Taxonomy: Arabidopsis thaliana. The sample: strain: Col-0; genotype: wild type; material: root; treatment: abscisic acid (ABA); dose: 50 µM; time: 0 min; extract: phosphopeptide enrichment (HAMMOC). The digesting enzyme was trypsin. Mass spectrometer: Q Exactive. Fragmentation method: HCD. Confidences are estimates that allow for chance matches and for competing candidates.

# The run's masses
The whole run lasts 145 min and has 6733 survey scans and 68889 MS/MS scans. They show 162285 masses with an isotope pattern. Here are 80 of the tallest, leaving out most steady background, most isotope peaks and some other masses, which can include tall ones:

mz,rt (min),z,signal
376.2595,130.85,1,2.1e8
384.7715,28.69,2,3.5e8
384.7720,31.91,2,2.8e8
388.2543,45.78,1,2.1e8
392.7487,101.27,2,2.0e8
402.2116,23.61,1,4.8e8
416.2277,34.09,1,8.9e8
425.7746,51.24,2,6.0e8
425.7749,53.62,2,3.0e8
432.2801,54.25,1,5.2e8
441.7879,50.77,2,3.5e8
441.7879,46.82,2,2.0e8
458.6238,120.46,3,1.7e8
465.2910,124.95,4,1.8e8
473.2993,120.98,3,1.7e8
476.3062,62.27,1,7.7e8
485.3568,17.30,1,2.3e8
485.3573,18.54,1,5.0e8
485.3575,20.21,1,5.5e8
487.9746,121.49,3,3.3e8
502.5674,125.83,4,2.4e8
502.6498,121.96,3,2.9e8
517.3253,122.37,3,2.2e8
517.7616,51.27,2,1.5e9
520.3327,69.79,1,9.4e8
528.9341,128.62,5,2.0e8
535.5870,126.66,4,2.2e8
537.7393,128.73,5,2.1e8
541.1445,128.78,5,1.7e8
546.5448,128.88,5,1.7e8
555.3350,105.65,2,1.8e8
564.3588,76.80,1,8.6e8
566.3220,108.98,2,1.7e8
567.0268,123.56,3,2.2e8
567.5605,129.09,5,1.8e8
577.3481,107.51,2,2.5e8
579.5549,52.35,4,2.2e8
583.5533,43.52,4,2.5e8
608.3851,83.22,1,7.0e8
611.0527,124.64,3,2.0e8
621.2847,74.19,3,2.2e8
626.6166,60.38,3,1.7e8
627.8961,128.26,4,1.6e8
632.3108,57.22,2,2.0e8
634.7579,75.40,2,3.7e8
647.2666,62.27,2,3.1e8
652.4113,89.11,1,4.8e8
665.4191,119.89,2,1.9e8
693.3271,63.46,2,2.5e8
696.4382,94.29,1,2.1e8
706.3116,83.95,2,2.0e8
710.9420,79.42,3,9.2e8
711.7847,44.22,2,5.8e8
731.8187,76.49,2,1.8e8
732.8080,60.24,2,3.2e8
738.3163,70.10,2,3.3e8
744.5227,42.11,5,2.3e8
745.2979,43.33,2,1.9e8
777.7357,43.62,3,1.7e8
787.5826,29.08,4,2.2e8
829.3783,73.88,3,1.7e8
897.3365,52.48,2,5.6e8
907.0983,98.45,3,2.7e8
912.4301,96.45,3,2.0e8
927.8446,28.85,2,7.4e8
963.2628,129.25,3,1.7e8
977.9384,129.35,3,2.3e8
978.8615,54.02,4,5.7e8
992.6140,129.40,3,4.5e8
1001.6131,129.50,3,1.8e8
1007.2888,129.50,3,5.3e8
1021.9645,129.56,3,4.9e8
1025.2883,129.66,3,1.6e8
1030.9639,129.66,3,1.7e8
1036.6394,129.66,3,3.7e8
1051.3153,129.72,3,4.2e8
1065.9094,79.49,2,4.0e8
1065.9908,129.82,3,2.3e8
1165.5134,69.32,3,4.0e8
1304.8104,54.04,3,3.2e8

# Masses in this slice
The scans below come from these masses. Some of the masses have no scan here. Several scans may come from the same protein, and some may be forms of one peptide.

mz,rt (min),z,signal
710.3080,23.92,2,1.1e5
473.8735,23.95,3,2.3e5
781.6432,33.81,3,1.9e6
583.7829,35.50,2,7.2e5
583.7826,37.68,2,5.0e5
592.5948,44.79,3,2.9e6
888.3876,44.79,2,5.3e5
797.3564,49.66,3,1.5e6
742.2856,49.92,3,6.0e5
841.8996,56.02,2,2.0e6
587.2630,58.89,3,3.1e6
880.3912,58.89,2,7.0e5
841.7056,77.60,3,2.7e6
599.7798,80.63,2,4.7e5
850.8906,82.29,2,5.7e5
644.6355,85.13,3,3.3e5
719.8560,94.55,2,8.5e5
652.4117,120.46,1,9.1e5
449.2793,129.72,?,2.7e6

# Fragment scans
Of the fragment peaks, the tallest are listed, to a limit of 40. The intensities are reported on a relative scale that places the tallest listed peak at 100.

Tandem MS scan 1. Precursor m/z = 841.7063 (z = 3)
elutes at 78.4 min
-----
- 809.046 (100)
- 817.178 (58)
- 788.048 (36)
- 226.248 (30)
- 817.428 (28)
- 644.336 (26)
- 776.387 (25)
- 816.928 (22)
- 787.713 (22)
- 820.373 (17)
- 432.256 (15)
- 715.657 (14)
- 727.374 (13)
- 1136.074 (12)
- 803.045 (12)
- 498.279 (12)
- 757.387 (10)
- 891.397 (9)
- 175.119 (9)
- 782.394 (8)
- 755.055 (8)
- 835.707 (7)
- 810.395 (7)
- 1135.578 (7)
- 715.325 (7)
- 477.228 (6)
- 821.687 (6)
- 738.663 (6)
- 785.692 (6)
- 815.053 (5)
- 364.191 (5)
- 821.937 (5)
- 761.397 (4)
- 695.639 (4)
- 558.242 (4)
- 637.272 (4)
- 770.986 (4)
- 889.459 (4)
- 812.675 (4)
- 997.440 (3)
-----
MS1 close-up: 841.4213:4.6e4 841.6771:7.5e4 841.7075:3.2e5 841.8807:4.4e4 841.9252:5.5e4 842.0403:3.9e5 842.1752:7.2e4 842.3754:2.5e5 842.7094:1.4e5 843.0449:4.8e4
Peak assignments:
ion	m/z
y1+ +R	175.119
y4+ +ASV	432.256
y6+ +PD	644.336
y8++ +KT[Phospho]	477.228
y19+++	715.325
y20+++ +S[Phospho]	770.986
y7-H3PO4+	727.374
y7-H3PO4++	364.191
b16-H3PO4++	891.397
b18-H3PO4++	997.440
precursor-H3PO4+++	809.046
precursor-CH4SO+++	820.373
precursor-H2O+++	835.707
y19+++ M+1	715.657
Likeliest peptide: VLS[Phospho]PDRVDAFAM[Oxidation]GDKT[Phospho]PDASVR
Match probability: 0.60
From: hypothetical protein (AN1_LOCUS26742, A0A654GF01), if the peptide is right

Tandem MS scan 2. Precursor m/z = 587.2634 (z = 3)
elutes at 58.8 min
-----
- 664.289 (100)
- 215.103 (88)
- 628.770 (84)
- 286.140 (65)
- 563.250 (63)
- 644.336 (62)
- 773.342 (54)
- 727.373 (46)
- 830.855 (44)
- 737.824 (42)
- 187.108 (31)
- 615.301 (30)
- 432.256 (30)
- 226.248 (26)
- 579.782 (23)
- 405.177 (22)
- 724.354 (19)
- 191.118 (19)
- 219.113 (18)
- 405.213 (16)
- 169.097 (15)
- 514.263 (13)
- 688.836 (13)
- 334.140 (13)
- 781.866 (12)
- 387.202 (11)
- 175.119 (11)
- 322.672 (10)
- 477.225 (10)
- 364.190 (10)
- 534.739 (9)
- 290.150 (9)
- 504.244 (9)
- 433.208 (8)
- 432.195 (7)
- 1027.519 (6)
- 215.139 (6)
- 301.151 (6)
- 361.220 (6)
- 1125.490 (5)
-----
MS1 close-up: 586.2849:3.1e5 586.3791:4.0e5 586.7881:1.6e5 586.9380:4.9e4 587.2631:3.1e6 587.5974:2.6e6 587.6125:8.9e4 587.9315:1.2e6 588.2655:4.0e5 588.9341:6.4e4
Peak assignments:
ion	m/z
y1+ +R	175.119
y3+ +SV	361.220
y4+ +A	432.256
y6+ +PD	644.336
y6++	322.672
y8++ +KT[Phospho]	477.225
y9++ +D	534.739
y10+ +G	1125.490
y10++	563.250
y11++ +M	628.770
y12++ +A	664.289
y13++ +F	737.824
y14++ +A	773.342
y15++ +D	830.855
b2+ +VD	215.103
b3+ +A	286.140
b4+ +F	433.208
b5+ +A	504.244
y7-H3PO4+	727.373
y7-H3PO4++	364.190
y10-H3PO4+	1027.519
y10-H3PO4++	514.263
y11-H3PO4++	579.782
y12-H3PO4++	615.301
y13-H3PO4++	688.836
y14-H3PO4++	724.354
y15-H3PO4++	781.866
a2+	187.108
a4+	405.213
AF-CO internal	191.118
AF internal	219.113
AFA internal	290.150
GDK internal	301.151
DAF internal	334.140
DAFA internal	405.177
Likeliest peptide: VDAFAMGDKT[Phospho]PDASVR
Match probability: 0.99
From: hypothetical protein (AN1_LOCUS26742, A0A654GF01)

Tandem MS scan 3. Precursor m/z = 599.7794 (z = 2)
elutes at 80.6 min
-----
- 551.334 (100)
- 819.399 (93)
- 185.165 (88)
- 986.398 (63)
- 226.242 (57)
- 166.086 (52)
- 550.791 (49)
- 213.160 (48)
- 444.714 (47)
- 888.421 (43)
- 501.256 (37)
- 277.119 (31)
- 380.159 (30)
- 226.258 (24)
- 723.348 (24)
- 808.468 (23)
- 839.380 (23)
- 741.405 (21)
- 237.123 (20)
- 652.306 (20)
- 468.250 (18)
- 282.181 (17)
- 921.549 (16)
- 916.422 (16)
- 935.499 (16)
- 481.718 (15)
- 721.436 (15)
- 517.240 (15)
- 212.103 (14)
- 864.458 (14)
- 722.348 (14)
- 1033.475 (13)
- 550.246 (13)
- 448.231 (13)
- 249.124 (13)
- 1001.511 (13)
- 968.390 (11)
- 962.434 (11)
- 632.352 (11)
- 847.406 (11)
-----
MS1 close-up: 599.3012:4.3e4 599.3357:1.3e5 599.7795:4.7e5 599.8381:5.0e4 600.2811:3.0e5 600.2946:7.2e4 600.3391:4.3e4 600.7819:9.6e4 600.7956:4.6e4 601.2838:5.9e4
Peak assignments:
ion	m/z
y1+ +F	166.086
y2+ +A	237.123
y6+	722.348
y7+ +P	819.399
y8+ +S[Phospho]	986.398
y9++ +L	550.246
b2+ +VL	213.160
b3+ +S[Phospho]	380.159
b7+	847.406
b8+ +D	962.434
b8++	481.718
b9+ +A	1033.475
b9++	517.240
y8-H3PO4+	888.421
y8-H2O+	968.390
y8-H3PO4++	444.714
y9-H3PO4+	1001.511
y9-H3PO4++	501.256
b3-H3PO4+	282.181
b8-H3PO4+	864.458
b9-H3PO4+	935.499
b9-H3PO4++	468.250
a2+	185.165
precursor-H3PO4++	550.791
Likeliest peptide: VLS[Phospho]PDRVDAF
Match probability: 0.99
From: hypothetical protein (AN1_LOCUS26742, A0A654GF01)

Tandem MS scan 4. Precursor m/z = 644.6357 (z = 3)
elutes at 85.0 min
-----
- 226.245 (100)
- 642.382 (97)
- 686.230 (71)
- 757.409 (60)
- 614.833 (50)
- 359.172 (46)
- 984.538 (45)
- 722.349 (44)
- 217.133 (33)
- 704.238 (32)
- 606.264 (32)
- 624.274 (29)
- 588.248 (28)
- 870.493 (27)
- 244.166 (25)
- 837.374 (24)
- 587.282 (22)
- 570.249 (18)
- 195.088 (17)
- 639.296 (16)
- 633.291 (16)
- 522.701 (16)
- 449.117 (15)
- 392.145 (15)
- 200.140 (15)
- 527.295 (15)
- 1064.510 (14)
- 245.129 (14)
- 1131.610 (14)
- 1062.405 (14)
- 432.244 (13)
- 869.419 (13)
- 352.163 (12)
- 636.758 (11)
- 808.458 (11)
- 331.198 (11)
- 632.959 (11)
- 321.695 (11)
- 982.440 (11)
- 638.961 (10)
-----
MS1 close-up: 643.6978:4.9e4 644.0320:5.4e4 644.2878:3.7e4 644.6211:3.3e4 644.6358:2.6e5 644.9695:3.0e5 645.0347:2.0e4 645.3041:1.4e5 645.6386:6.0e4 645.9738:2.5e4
Peak assignments:
ion	m/z
y2+ +PK	244.166
y3+ +S	331.198
y4+ +T	432.244
y6+ +PI	642.382
y6++	321.695
y7+ +D	757.409
y8+ +I	870.493
y9+ +N	984.538
y10+ +F	1131.610
y11++ +P	614.833
b2+ +GH	195.088
b4+ +SS[Phospho]	449.117
b7+ +PGT	704.238
b10+ +PFN	1062.405
b11++ +I	588.248
b7-H3PO4+	606.264
b7-H2O+	686.230
b8-H3PO4++	352.163
b8-H2O++	392.145
b10-H2O++	522.701
b12-H2O++	636.758
precursor-NH3+++	638.961
PF-CO internal	217.133
PF internal	245.129
PFN internal	359.172
PFNID internal	587.282
precursor-NH3+++ M+1	639.296
Likeliest peptide: GHSS[Phospho]PGTPFNIDPITSPK
Match probability: 0.80
Other candidates: GHS[Phospho]SPGTPFNIDPITSPK (prob. 0.20)
From: PH, RCC1 and FYVE domains-containing protein 1 (PRAF1, Q947D2)

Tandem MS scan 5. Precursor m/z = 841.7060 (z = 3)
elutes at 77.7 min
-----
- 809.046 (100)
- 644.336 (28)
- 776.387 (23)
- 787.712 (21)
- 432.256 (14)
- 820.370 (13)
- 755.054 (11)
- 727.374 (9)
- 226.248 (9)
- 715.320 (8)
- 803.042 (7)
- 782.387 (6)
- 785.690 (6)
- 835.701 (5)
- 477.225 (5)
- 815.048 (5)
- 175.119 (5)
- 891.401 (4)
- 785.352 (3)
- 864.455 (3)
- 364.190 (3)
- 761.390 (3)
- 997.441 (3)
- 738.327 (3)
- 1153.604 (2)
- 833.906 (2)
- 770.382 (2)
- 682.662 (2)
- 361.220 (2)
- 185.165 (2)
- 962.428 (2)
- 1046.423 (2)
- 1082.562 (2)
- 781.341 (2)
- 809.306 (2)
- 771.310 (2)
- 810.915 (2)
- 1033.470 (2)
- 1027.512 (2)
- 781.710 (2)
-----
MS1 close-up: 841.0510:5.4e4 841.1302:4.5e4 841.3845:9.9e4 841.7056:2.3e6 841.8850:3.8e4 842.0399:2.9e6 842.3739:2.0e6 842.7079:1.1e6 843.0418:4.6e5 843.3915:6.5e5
Relative to scan 2, the neutral mass is about 763.33 Da heavier. The peaks in common include that scan's y1+, y3+, y4+, y6+ and y8++.
Peak assignments:
ion	m/z
y1+ +R	175.119
y3+ +SV	361.220
y4+ +A	432.256
y6+ +PD	644.336
y8++ +KT[Phospho]	477.225
y14++	781.341
y19+++	715.320
b8+	962.428
b9+ +A	1033.470
b18++	1046.423
y7-H3PO4+	727.374
y7-H3PO4++	364.190
y10-H3PO4+	1027.512
b8-H3PO4+	864.455
b10-H3PO4+	1082.562
b11-H3PO4+	1153.604
b16-H3PO4++	891.401
b18-H3PO4++	997.441
a2+	185.165
precursor-H3PO4+++	809.046
precursor-CH4SO+++	820.370
precursor-H2O+++	835.701
Likeliest peptide: VLS[Phospho]PDRVDAFAM[Oxidation]GDKT[Phospho]PDASVR
Match probability: 0.99
From: hypothetical protein (AN1_LOCUS26742, A0A654GF01)

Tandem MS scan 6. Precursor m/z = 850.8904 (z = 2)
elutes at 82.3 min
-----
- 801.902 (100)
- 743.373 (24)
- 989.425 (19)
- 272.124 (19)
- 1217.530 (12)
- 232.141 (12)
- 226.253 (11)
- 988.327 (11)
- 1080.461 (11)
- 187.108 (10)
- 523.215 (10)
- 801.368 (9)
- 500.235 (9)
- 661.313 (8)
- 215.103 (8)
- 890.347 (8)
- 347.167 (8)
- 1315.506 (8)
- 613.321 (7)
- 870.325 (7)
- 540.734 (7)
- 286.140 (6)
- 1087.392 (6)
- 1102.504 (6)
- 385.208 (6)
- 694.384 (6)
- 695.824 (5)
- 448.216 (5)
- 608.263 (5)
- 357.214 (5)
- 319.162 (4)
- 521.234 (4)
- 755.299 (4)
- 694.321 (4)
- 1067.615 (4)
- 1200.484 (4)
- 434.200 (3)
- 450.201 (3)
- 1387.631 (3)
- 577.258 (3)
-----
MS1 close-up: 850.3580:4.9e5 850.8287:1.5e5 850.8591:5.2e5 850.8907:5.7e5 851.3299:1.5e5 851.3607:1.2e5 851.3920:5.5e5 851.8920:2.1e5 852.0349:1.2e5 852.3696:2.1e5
Peak assignments:
ion	m/z
y3+ +GDK	319.162
y4+ +M	450.201
y5+ +A	521.234
y12++	661.313
y14++ +LS[Phospho]	801.368
y13-H3PO4++	695.824
precursor-H3PO4++	801.902
VDA internal	286.140
Likeliest peptide: VLS[Phospho]PDRVDAFAMGDK
Match probability: 0.90
From: hypothetical protein (AN1_LOCUS26742, A0A654GF01)

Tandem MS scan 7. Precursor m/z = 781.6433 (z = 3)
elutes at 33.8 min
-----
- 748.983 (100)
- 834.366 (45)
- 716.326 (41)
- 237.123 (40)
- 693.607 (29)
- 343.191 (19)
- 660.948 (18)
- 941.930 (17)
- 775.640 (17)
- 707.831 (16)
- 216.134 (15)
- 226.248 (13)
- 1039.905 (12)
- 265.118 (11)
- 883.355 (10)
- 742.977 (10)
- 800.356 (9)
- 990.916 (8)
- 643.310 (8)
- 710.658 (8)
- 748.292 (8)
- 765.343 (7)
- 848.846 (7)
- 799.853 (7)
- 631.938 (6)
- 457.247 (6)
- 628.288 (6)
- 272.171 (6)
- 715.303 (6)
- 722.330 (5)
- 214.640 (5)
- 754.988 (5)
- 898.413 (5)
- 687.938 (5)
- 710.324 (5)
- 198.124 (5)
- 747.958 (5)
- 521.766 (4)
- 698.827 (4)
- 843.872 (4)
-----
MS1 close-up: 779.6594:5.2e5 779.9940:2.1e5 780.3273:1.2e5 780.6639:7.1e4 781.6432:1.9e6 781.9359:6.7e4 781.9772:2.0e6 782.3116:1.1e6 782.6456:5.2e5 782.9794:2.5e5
Peak assignments:
ion	m/z
y2+ +PR	272.171
y3++ +R	214.640
y5++ +QE	343.191
y7++ +LD	457.247
y8++ +E	521.766
y10++ +NE	643.310
y11++ +E	707.831
y12++ +D	765.343
y13++ +S[Phospho]	848.846
y16++ +SKS[Phospho]	1039.905
y16+++	693.607
y17+++ +Y	747.958
b2+ +TY	265.118
y11-H2O++	698.827
y13-H3PO4++	799.853
y14-H3PO4++	883.355
y16-H3PO4++	990.916
a2+	237.123
precursor-H3PO4+++	748.983
precursor-H2O+++	775.640
SK-H2O internal	198.124
SK internal	216.134
y17+++ M+1	748.292
y13-H3PO4++ M+1	800.356
Likeliest peptide: TYSKS[Phospho]S[Phospho]DENEELDQERPR
Match probability: 0.90
Other candidates: TYS[Phospho]KSS[Phospho]DENEELDQERPR (prob. 0.05)
From: Calmodulin binding protein PICBP (PICBP, A0A1P8BH59)

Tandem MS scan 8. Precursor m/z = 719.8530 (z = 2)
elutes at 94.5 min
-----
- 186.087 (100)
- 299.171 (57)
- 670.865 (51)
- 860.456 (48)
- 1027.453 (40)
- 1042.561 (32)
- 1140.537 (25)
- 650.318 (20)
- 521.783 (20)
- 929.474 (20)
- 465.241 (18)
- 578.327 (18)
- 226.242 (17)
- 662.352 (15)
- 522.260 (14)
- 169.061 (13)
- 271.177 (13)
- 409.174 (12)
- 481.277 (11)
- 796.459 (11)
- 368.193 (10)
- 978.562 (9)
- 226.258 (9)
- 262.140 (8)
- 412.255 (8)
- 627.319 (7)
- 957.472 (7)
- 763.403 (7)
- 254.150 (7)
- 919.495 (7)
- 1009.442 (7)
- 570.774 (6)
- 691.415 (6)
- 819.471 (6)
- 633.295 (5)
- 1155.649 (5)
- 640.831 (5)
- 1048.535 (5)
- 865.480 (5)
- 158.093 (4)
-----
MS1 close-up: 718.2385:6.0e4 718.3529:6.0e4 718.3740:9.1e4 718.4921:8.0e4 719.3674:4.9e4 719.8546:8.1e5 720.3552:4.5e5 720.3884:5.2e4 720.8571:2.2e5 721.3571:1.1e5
Peak assignments:
ion	m/z
y2+ +DK	262.140
y3+ +M[Oxidation]	409.174
y4+ +L	522.260
y5+ +Q	650.318
y6+ +I	763.403
y7+ +P	860.456
y8+ +S[Phospho]	1027.453
y9+ +L	1140.537
y9++	570.774
y10++ +I	627.319
b2+ +AN	186.087
b3+ +I	299.171
b4+ +L	412.255
y5-NH3+	633.295
y7-CH4SO+	796.459
y8-H3PO4+	929.474
y8-H2O+	1009.442
y8-H3PO4++	465.241
y9-H3PO4+	1042.561
y9-H3PO4++	521.783
y10-H3PO4+	1155.649
b2-NH3+	169.061
b5-H3PO4+	481.277
b6-H3PO4+	578.327
b7-H3PO4+	691.415
b8-H3PO4+	819.471
a2+	158.093
a3+	271.177
precursor-H3PO4++	670.865
Likeliest peptide: ANILS[Phospho]PIQLM[Oxidation]DK
Match probability: 0.99
From: AP-4 complex subunit sigma (At2g19790, O82201)

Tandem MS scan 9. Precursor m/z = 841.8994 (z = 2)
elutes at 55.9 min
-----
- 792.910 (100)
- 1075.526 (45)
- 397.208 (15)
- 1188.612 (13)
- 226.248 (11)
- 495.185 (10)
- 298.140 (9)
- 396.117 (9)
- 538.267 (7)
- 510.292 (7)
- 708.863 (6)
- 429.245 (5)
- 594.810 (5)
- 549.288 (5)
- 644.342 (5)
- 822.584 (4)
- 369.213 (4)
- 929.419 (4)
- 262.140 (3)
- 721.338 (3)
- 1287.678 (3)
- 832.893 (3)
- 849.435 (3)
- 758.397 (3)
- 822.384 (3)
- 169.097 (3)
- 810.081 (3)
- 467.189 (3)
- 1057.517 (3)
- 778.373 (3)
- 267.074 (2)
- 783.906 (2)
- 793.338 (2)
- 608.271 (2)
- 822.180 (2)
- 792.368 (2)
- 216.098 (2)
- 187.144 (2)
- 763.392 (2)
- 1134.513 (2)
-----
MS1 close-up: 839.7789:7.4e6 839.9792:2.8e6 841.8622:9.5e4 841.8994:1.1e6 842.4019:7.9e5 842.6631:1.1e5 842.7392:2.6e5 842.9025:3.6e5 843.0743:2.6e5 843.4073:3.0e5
Peak assignments:
ion	m/z
y2+ +DK	262.140
y5+ +SSL	549.288
y7+ +GD	721.338
y8+ +K	849.435
y10+ +PE	1075.526
y10++	538.267
y11+ +L	1188.612
y11++	594.810
y12+ +V	1287.678
y12++	644.342
y13++ +E	708.863
y14++ +V	758.397
b2+ +S[Phospho]V	267.074
b3+ +E	396.117
b4+ +V	495.185
b5+ +L	608.271
b10+	1134.513
y10-H2O+	1057.517
b2-H3PO4+	169.097
b3-H3PO4+	298.140
b4-H3PO4+	397.208
b5-H3PO4+	510.292
a4+	467.189
precursor-H3PO4++	792.910
precursor-H2O++	832.893
Likeliest peptide: S[Phospho]VEVLPEKGDSSLDK
Match probability: 0.99
From: Uncharacterized protein At4g10930 (At4g10930, Q8L7I1)

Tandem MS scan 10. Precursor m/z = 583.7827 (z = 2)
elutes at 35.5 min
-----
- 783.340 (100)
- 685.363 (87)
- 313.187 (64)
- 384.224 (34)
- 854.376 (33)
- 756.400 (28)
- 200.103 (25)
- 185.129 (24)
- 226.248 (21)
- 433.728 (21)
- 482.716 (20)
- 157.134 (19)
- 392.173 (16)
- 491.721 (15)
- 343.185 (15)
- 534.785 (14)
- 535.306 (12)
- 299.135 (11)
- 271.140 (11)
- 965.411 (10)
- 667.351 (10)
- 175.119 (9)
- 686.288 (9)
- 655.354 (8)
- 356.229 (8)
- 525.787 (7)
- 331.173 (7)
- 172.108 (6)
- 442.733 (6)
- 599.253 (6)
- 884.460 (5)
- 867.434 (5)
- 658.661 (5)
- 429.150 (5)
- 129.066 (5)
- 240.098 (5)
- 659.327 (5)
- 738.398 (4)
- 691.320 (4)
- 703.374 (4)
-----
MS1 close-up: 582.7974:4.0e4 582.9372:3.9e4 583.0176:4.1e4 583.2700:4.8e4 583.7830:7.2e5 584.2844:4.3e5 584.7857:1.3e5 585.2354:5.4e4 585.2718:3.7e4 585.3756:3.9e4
Peak assignments:
ion	m/z
y1+ +R	175.119
y3+ +S[Phospho]S	429.150
y5+ +GI	599.253
y6+ +S	686.288
y7+ +P	783.340
y7++	392.173
y8+ +A	854.376
y9++ +Q	491.721
b2+ +LA	185.129
b3+ +Q	313.187
b4+ +A	384.224
y3-H3PO4+	331.173
y7-H3PO4+	685.363
y7-H3PO4++	343.185
y8-H3PO4+	756.400
y9-H3PO4+	884.460
y9-NH3+	965.411
y9-H3PO4++	442.733
y9-H2O++	482.716
a2+	157.134
a4+	356.229
AQ-CO internal	172.108
AQ internal	200.103
AQA internal	271.140
Likeliest peptide: LAQAPSGIS[Phospho]SR
Match probability: 0.50
Other candidates: LAQAPSGISS[Phospho]R (prob. 0.45)
From: PH, RCC1 and FYVE domains-containing protein 1 (PRAF1, Q947D2)

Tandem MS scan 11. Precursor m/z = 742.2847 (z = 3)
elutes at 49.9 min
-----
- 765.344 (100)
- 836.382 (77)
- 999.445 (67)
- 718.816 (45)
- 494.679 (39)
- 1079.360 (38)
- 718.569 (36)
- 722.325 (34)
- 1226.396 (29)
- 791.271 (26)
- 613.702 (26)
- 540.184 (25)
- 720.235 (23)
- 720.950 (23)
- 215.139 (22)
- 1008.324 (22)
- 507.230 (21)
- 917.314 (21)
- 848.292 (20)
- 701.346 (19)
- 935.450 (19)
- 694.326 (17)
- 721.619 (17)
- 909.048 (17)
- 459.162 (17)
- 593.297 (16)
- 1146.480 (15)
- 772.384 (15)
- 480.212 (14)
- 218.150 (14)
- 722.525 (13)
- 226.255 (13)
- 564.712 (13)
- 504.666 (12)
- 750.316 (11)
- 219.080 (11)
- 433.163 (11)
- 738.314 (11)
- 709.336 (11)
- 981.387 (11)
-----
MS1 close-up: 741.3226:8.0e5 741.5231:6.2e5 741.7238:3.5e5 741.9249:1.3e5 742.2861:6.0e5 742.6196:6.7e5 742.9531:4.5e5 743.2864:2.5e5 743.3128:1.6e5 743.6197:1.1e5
Peak assignments:
ion	m/z
y2+ +AK	218.150
y4+ +M[Oxidation]D	480.212
y5+ +I	593.297
y7+ +GD	765.344
y8+ +A	836.382
y9+ +Y	999.445
y10+ +M[Oxidation]	1146.480
b6+	720.235
b7+ +A	791.271
b8+ +G	848.292
b9+ +C[Carbamidomethyl]	1008.324
b9++	504.666
b10+ +A	1079.360
b10++	540.184
b11+ +M[Oxidation]	1226.396
b11++	613.702
y7-CH4SO+	701.346
y8-CH4SO+	772.384
y9-CH4SO+	935.450
b5-H3PO4+	507.230
b8-H3PO4+	750.316
b10-H3PO4+	981.387
b11-H3PO4++	564.712
precursor-CH4SO+++	720.950
AM[Oxidation] internal	219.080
Likeliest peptide: HSNS[Phospho]VDAGC[Carbamidomethyl]AM[Oxidation]YAGDIM[Oxidation]DAK
Match probability: 0.50
Other candidates: HS[Phospho]NSVDAGC[Carbamidomethyl]AM[Oxidation]YAGDIM[Oxidation]DAK (prob. 0.45)
From: F4H5.7 protein (F4H5.7, Q9M9Z1)

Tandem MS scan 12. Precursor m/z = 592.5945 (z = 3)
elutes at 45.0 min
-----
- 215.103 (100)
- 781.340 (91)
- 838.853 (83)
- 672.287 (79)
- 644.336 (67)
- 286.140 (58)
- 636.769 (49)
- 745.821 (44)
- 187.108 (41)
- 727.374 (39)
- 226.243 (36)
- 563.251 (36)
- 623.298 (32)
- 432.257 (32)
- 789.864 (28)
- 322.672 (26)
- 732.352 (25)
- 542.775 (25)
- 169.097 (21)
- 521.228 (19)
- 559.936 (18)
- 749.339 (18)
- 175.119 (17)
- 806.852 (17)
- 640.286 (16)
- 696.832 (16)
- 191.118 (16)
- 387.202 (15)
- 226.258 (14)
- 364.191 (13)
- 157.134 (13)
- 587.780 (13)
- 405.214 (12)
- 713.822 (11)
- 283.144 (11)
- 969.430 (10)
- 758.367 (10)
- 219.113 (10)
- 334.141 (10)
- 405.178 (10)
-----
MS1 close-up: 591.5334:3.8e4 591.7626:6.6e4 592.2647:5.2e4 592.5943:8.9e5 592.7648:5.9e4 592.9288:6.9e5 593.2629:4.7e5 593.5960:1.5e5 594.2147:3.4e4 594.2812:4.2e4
Against scan 2, the neutral mass is about 15.99 Da heavier. Recurring here: that scan's b2+, b3+, y1+, y4+, y6+, y6++ and y10++. Moved by the same mass, divided by the ion's charge: that scan's y11++ to 636.769, y12++ to 672.287, y13++ to 745.821, y14++ to 781.340, y15++ to 838.853.
Peak assignments:
ion	m/z
y1+ +R	175.119
y4+ +ASV	432.257
y6+ +PD	644.336
y6++	322.672
y10++	563.251
y11++ +M[Oxidation]	636.769
y12++ +A	672.287
y13++ +F	745.821
y14++ +A	781.340
y14+++	521.228
y15++ +D	838.853
b2+ +VD	215.103
b3+ +A	286.140
y7-H3PO4+	727.374
y7-H3PO4++	364.191
y11-H3PO4++	587.780
y12-H3PO4++	623.298
y12-CH4SO++	640.286
y13-H3PO4++	696.832
y13-CH4SO++	713.822
y14-H3PO4++	732.352
y14-CH4SO++	749.339
y15-H3PO4++	789.864
y15-CH4SO++	806.852
a2+	187.108
precursor-H3PO4+++	559.936
AF-CO internal	191.118
AF internal	219.113
DAF internal	334.141
DAFA internal	405.178
Likeliest peptide: VDAFAM[Oxidation]GDKT[Phospho]PDASVR
Match probability: 0.99
From: hypothetical protein (AN1_LOCUS26742, A0A654GF01)

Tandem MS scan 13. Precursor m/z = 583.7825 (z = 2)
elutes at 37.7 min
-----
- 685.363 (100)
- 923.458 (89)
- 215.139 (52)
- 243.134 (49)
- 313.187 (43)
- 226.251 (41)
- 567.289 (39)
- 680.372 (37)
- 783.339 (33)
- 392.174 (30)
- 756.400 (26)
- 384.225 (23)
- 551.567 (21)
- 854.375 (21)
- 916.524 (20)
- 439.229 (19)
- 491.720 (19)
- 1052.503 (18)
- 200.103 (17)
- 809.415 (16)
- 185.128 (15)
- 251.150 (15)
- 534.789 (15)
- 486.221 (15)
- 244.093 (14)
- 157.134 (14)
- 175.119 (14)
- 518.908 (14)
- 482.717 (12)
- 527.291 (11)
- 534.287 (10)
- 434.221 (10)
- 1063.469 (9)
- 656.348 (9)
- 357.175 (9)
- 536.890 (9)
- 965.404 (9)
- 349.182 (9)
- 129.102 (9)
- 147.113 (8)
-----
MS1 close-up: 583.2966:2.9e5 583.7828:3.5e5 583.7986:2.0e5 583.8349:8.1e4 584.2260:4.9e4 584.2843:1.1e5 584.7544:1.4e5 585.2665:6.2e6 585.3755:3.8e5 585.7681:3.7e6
Peak assignments:
ion	m/z
y1+ +R	175.119
y3+ +SS	349.182
y7+	783.339
y7++	392.174
y8+ +A	854.375
y9++ +Q	491.720
b2+ +LA	185.128
b3+ +Q	313.187
b4+ +A	384.225
y7-H3PO4+	685.363
y8-H3PO4+	756.400
y9-NH3+	965.404
y9-H2O++	482.717
a2+	157.134
precursor-H3PO4++	534.789
AQ internal	200.103
Likeliest peptide: LAQAPS[Phospho]GISSR
Match probability: 0.90
From: PH, RCC1 and FYVE domains-containing protein 1 (PRAF1, Q947D2)

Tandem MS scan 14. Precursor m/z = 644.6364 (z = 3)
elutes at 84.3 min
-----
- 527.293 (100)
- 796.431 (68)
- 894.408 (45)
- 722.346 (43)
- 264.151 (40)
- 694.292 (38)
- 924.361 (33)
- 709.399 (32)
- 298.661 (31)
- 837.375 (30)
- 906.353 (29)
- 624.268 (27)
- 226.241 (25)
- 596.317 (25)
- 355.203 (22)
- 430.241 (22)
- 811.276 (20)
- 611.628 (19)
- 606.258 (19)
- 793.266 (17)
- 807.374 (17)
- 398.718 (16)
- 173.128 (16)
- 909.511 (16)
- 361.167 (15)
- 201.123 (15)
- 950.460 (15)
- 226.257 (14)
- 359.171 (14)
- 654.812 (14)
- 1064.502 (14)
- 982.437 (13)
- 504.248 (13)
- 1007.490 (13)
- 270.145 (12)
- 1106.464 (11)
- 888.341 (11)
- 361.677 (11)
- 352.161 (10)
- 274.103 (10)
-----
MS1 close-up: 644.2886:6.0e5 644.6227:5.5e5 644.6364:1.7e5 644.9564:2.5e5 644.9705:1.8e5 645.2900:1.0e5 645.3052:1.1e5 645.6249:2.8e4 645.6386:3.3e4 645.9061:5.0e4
Peak assignments:
ion	m/z
y6+	722.346
y6++	361.677
y7+ +D	837.375
y8+ +I	950.460
y9+ +N	1064.502
y11++ +PF	654.812
b7+	624.268
b8++ +P	361.167
b10+ +FN	982.437
b7-H2O+	606.258
b8-H2O++	352.161
PFN internal	359.171
Likeliest peptide: GHSSPGTPFNIDPITS[Phospho]PK
Match probability: 0.80
Other candidates: GHSSPGTPFNIDPIT[Phospho]SPK (prob. 0.10)
From: PH, RCC1 and FYVE domains-containing protein 1 (PRAF1, Q947D2)

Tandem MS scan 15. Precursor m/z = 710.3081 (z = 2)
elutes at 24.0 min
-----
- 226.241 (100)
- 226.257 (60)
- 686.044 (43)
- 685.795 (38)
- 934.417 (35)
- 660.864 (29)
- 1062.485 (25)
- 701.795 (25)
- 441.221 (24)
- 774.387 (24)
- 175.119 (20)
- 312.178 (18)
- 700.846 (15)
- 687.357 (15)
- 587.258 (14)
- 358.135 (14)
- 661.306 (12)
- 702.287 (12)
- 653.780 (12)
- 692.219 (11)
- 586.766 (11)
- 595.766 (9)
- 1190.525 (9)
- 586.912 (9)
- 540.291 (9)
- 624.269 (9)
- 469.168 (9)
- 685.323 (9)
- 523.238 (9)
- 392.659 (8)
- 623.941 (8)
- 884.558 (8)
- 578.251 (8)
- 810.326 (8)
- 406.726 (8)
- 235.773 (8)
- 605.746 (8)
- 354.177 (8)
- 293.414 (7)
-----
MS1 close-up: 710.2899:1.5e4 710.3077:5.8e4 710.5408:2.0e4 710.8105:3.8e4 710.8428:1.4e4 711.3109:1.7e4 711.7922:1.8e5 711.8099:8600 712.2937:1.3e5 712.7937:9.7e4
Peak assignments:
ion	m/z
y1+ +R	175.119
y2+ +H	312.178
y3+ +E	441.221
y4+ +V	540.291
y5+ +F	687.357
y6+ +S	774.387
y7+ +C[Carbamidomethyl]	934.417
y8+ +Q	1062.485
y9+ +Q	1190.525
y9++	595.766
b3+ +NDQ	358.135
y9-H2O++	586.766
y9-NH3++	587.258
b4-NH3+	469.168
precursor-NH3++	701.795
Likeliest peptide: NDQQC[Carbamidomethyl]SFVEHR
Match probability: 0.99
From: AP-4 complex subunit sigma (At2g19790, O82201)

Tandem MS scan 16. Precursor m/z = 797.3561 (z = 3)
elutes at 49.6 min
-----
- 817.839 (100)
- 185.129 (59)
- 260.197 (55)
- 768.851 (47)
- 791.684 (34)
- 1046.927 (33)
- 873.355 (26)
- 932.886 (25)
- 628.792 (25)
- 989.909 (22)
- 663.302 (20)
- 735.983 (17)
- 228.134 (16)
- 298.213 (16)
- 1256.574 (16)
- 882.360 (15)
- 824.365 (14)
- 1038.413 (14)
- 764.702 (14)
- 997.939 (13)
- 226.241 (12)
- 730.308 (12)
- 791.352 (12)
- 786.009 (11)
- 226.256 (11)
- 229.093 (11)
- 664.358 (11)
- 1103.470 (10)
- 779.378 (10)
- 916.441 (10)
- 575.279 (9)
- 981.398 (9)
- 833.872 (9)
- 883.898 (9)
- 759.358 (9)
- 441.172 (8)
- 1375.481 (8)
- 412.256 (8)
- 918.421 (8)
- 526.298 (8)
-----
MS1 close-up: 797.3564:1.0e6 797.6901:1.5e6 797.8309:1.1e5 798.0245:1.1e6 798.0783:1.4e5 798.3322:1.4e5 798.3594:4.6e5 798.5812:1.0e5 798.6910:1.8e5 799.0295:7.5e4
Peak assignments:
ion	m/z
y2+ +IK	260.197
y6+	664.358
y7+ +D	779.378
y8+ +H	916.441
y11+ +PDQ	1256.574
y11++	628.792
y14++ +PNS[Phospho]	817.839
y15++ +E	882.360
y16++ +T	932.886
y17++ +N	989.909
y18++ +N	1046.927
y19++ +I	1103.470
y19+++	735.983
b2+ +LA	185.129
b3+ +I	298.213
b4+ +N	412.256
b5+ +N	526.298
y12-H3PO4++	663.302
y14-H3PO4++	768.851
y15-H2O++	873.355
y16-H3PO4++	883.898
y17-NH3++	981.398
y18-H3PO4++	997.939
y18-NH3++	1038.413
precursor-H3PO4+++	764.702
precursor-H2O+++	791.352
precursor-NH3+++	791.684
IN internal	228.134
NN internal	229.093
HDST internal	441.172
Likeliest peptide: LAINNTEPNS[Phospho]PDQHDSTTDIK
Match probability: 0.99
From: Probably inactive leucine-rich repeat receptor-like protein kinase At5g58150 (At5g58150, Q9LVN2)

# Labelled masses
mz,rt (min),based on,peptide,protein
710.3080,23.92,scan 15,NDQQC[Carbamidomethyl]SFVEHR,At2g19790
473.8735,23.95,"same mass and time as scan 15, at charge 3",NDQQC[Carbamidomethyl]SFVEHR,At2g19790
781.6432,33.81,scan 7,TYSKS[Phospho]S[Phospho]DENEELDQERPR (site uncertain),PICBP
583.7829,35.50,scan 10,LAQAPSGIS[Phospho]SR (site uncertain),PRAF1
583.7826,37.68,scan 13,LAQAPS[Phospho]GISSR,PRAF1
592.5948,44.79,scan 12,VDAFAM[Oxidation]GDKT[Phospho]PDASVR,hypothetical protein (A0A654GF01)
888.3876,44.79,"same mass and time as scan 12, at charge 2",VDAFAM[Oxidation]GDKT[Phospho]PDASVR,hypothetical protein (A0A654GF01)
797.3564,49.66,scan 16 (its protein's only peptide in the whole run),LAINNTEPNS[Phospho]PDQHDSTTDIK,At5g58150 (rests on one peptide)
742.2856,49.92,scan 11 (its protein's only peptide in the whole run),HSNS[Phospho]VDAGC[Carbamidomethyl]AM[Oxidation]YAGDIM[Oxidation]DAK (site uncertain),F4H5.7 (rests on one peptide)
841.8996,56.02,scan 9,S[Phospho]VEVLPEKGDSSLDK,At4g10930
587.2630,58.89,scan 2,VDAFAMGDKT[Phospho]PDASVR,hypothetical protein (A0A654GF01)
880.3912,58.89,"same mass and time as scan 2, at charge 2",VDAFAMGDKT[Phospho]PDASVR,hypothetical protein (A0A654GF01)
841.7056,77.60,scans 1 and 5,VLS[Phospho]PDRVDAFAM[Oxidation]GDKT[Phospho]PDASVR,hypothetical protein (A0A654GF01)
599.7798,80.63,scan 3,VLS[Phospho]PDRVDAF,hypothetical protein (A0A654GF01)
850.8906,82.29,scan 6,VLS[Phospho]PDRVDAFAMGDK,hypothetical protein (A0A654GF01)
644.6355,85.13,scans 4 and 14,GHSSPGTPFNIDPITS[Phospho]PK (site uncertain),PRAF1
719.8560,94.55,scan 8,ANILS[Phospho]PIQLM[Oxidation]DK,At2g19790
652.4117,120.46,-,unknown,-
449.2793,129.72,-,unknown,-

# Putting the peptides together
- Scans 2, 3, 5, 6 and 12: 4 peptides of hypothetical protein (AN1_LOCUS26742, A0A654GF01). These scans cover residues 114-135 of its 1270 residues. Scan 1 may belong here too.
- Scans 4, 10, 13 and 14: 2 peptides of PH, RCC1 and FYVE domains-containing protein 1 (PRAF1, Q947D2). These scans cover residues 164-181 and 787-797 of its 1103 residues.
- Scans 8 and 15: 2 peptides of AP-4 complex subunit sigma (At2g19790, O82201). These scans cover residues 44-54 and 130-141 of its 143 residues.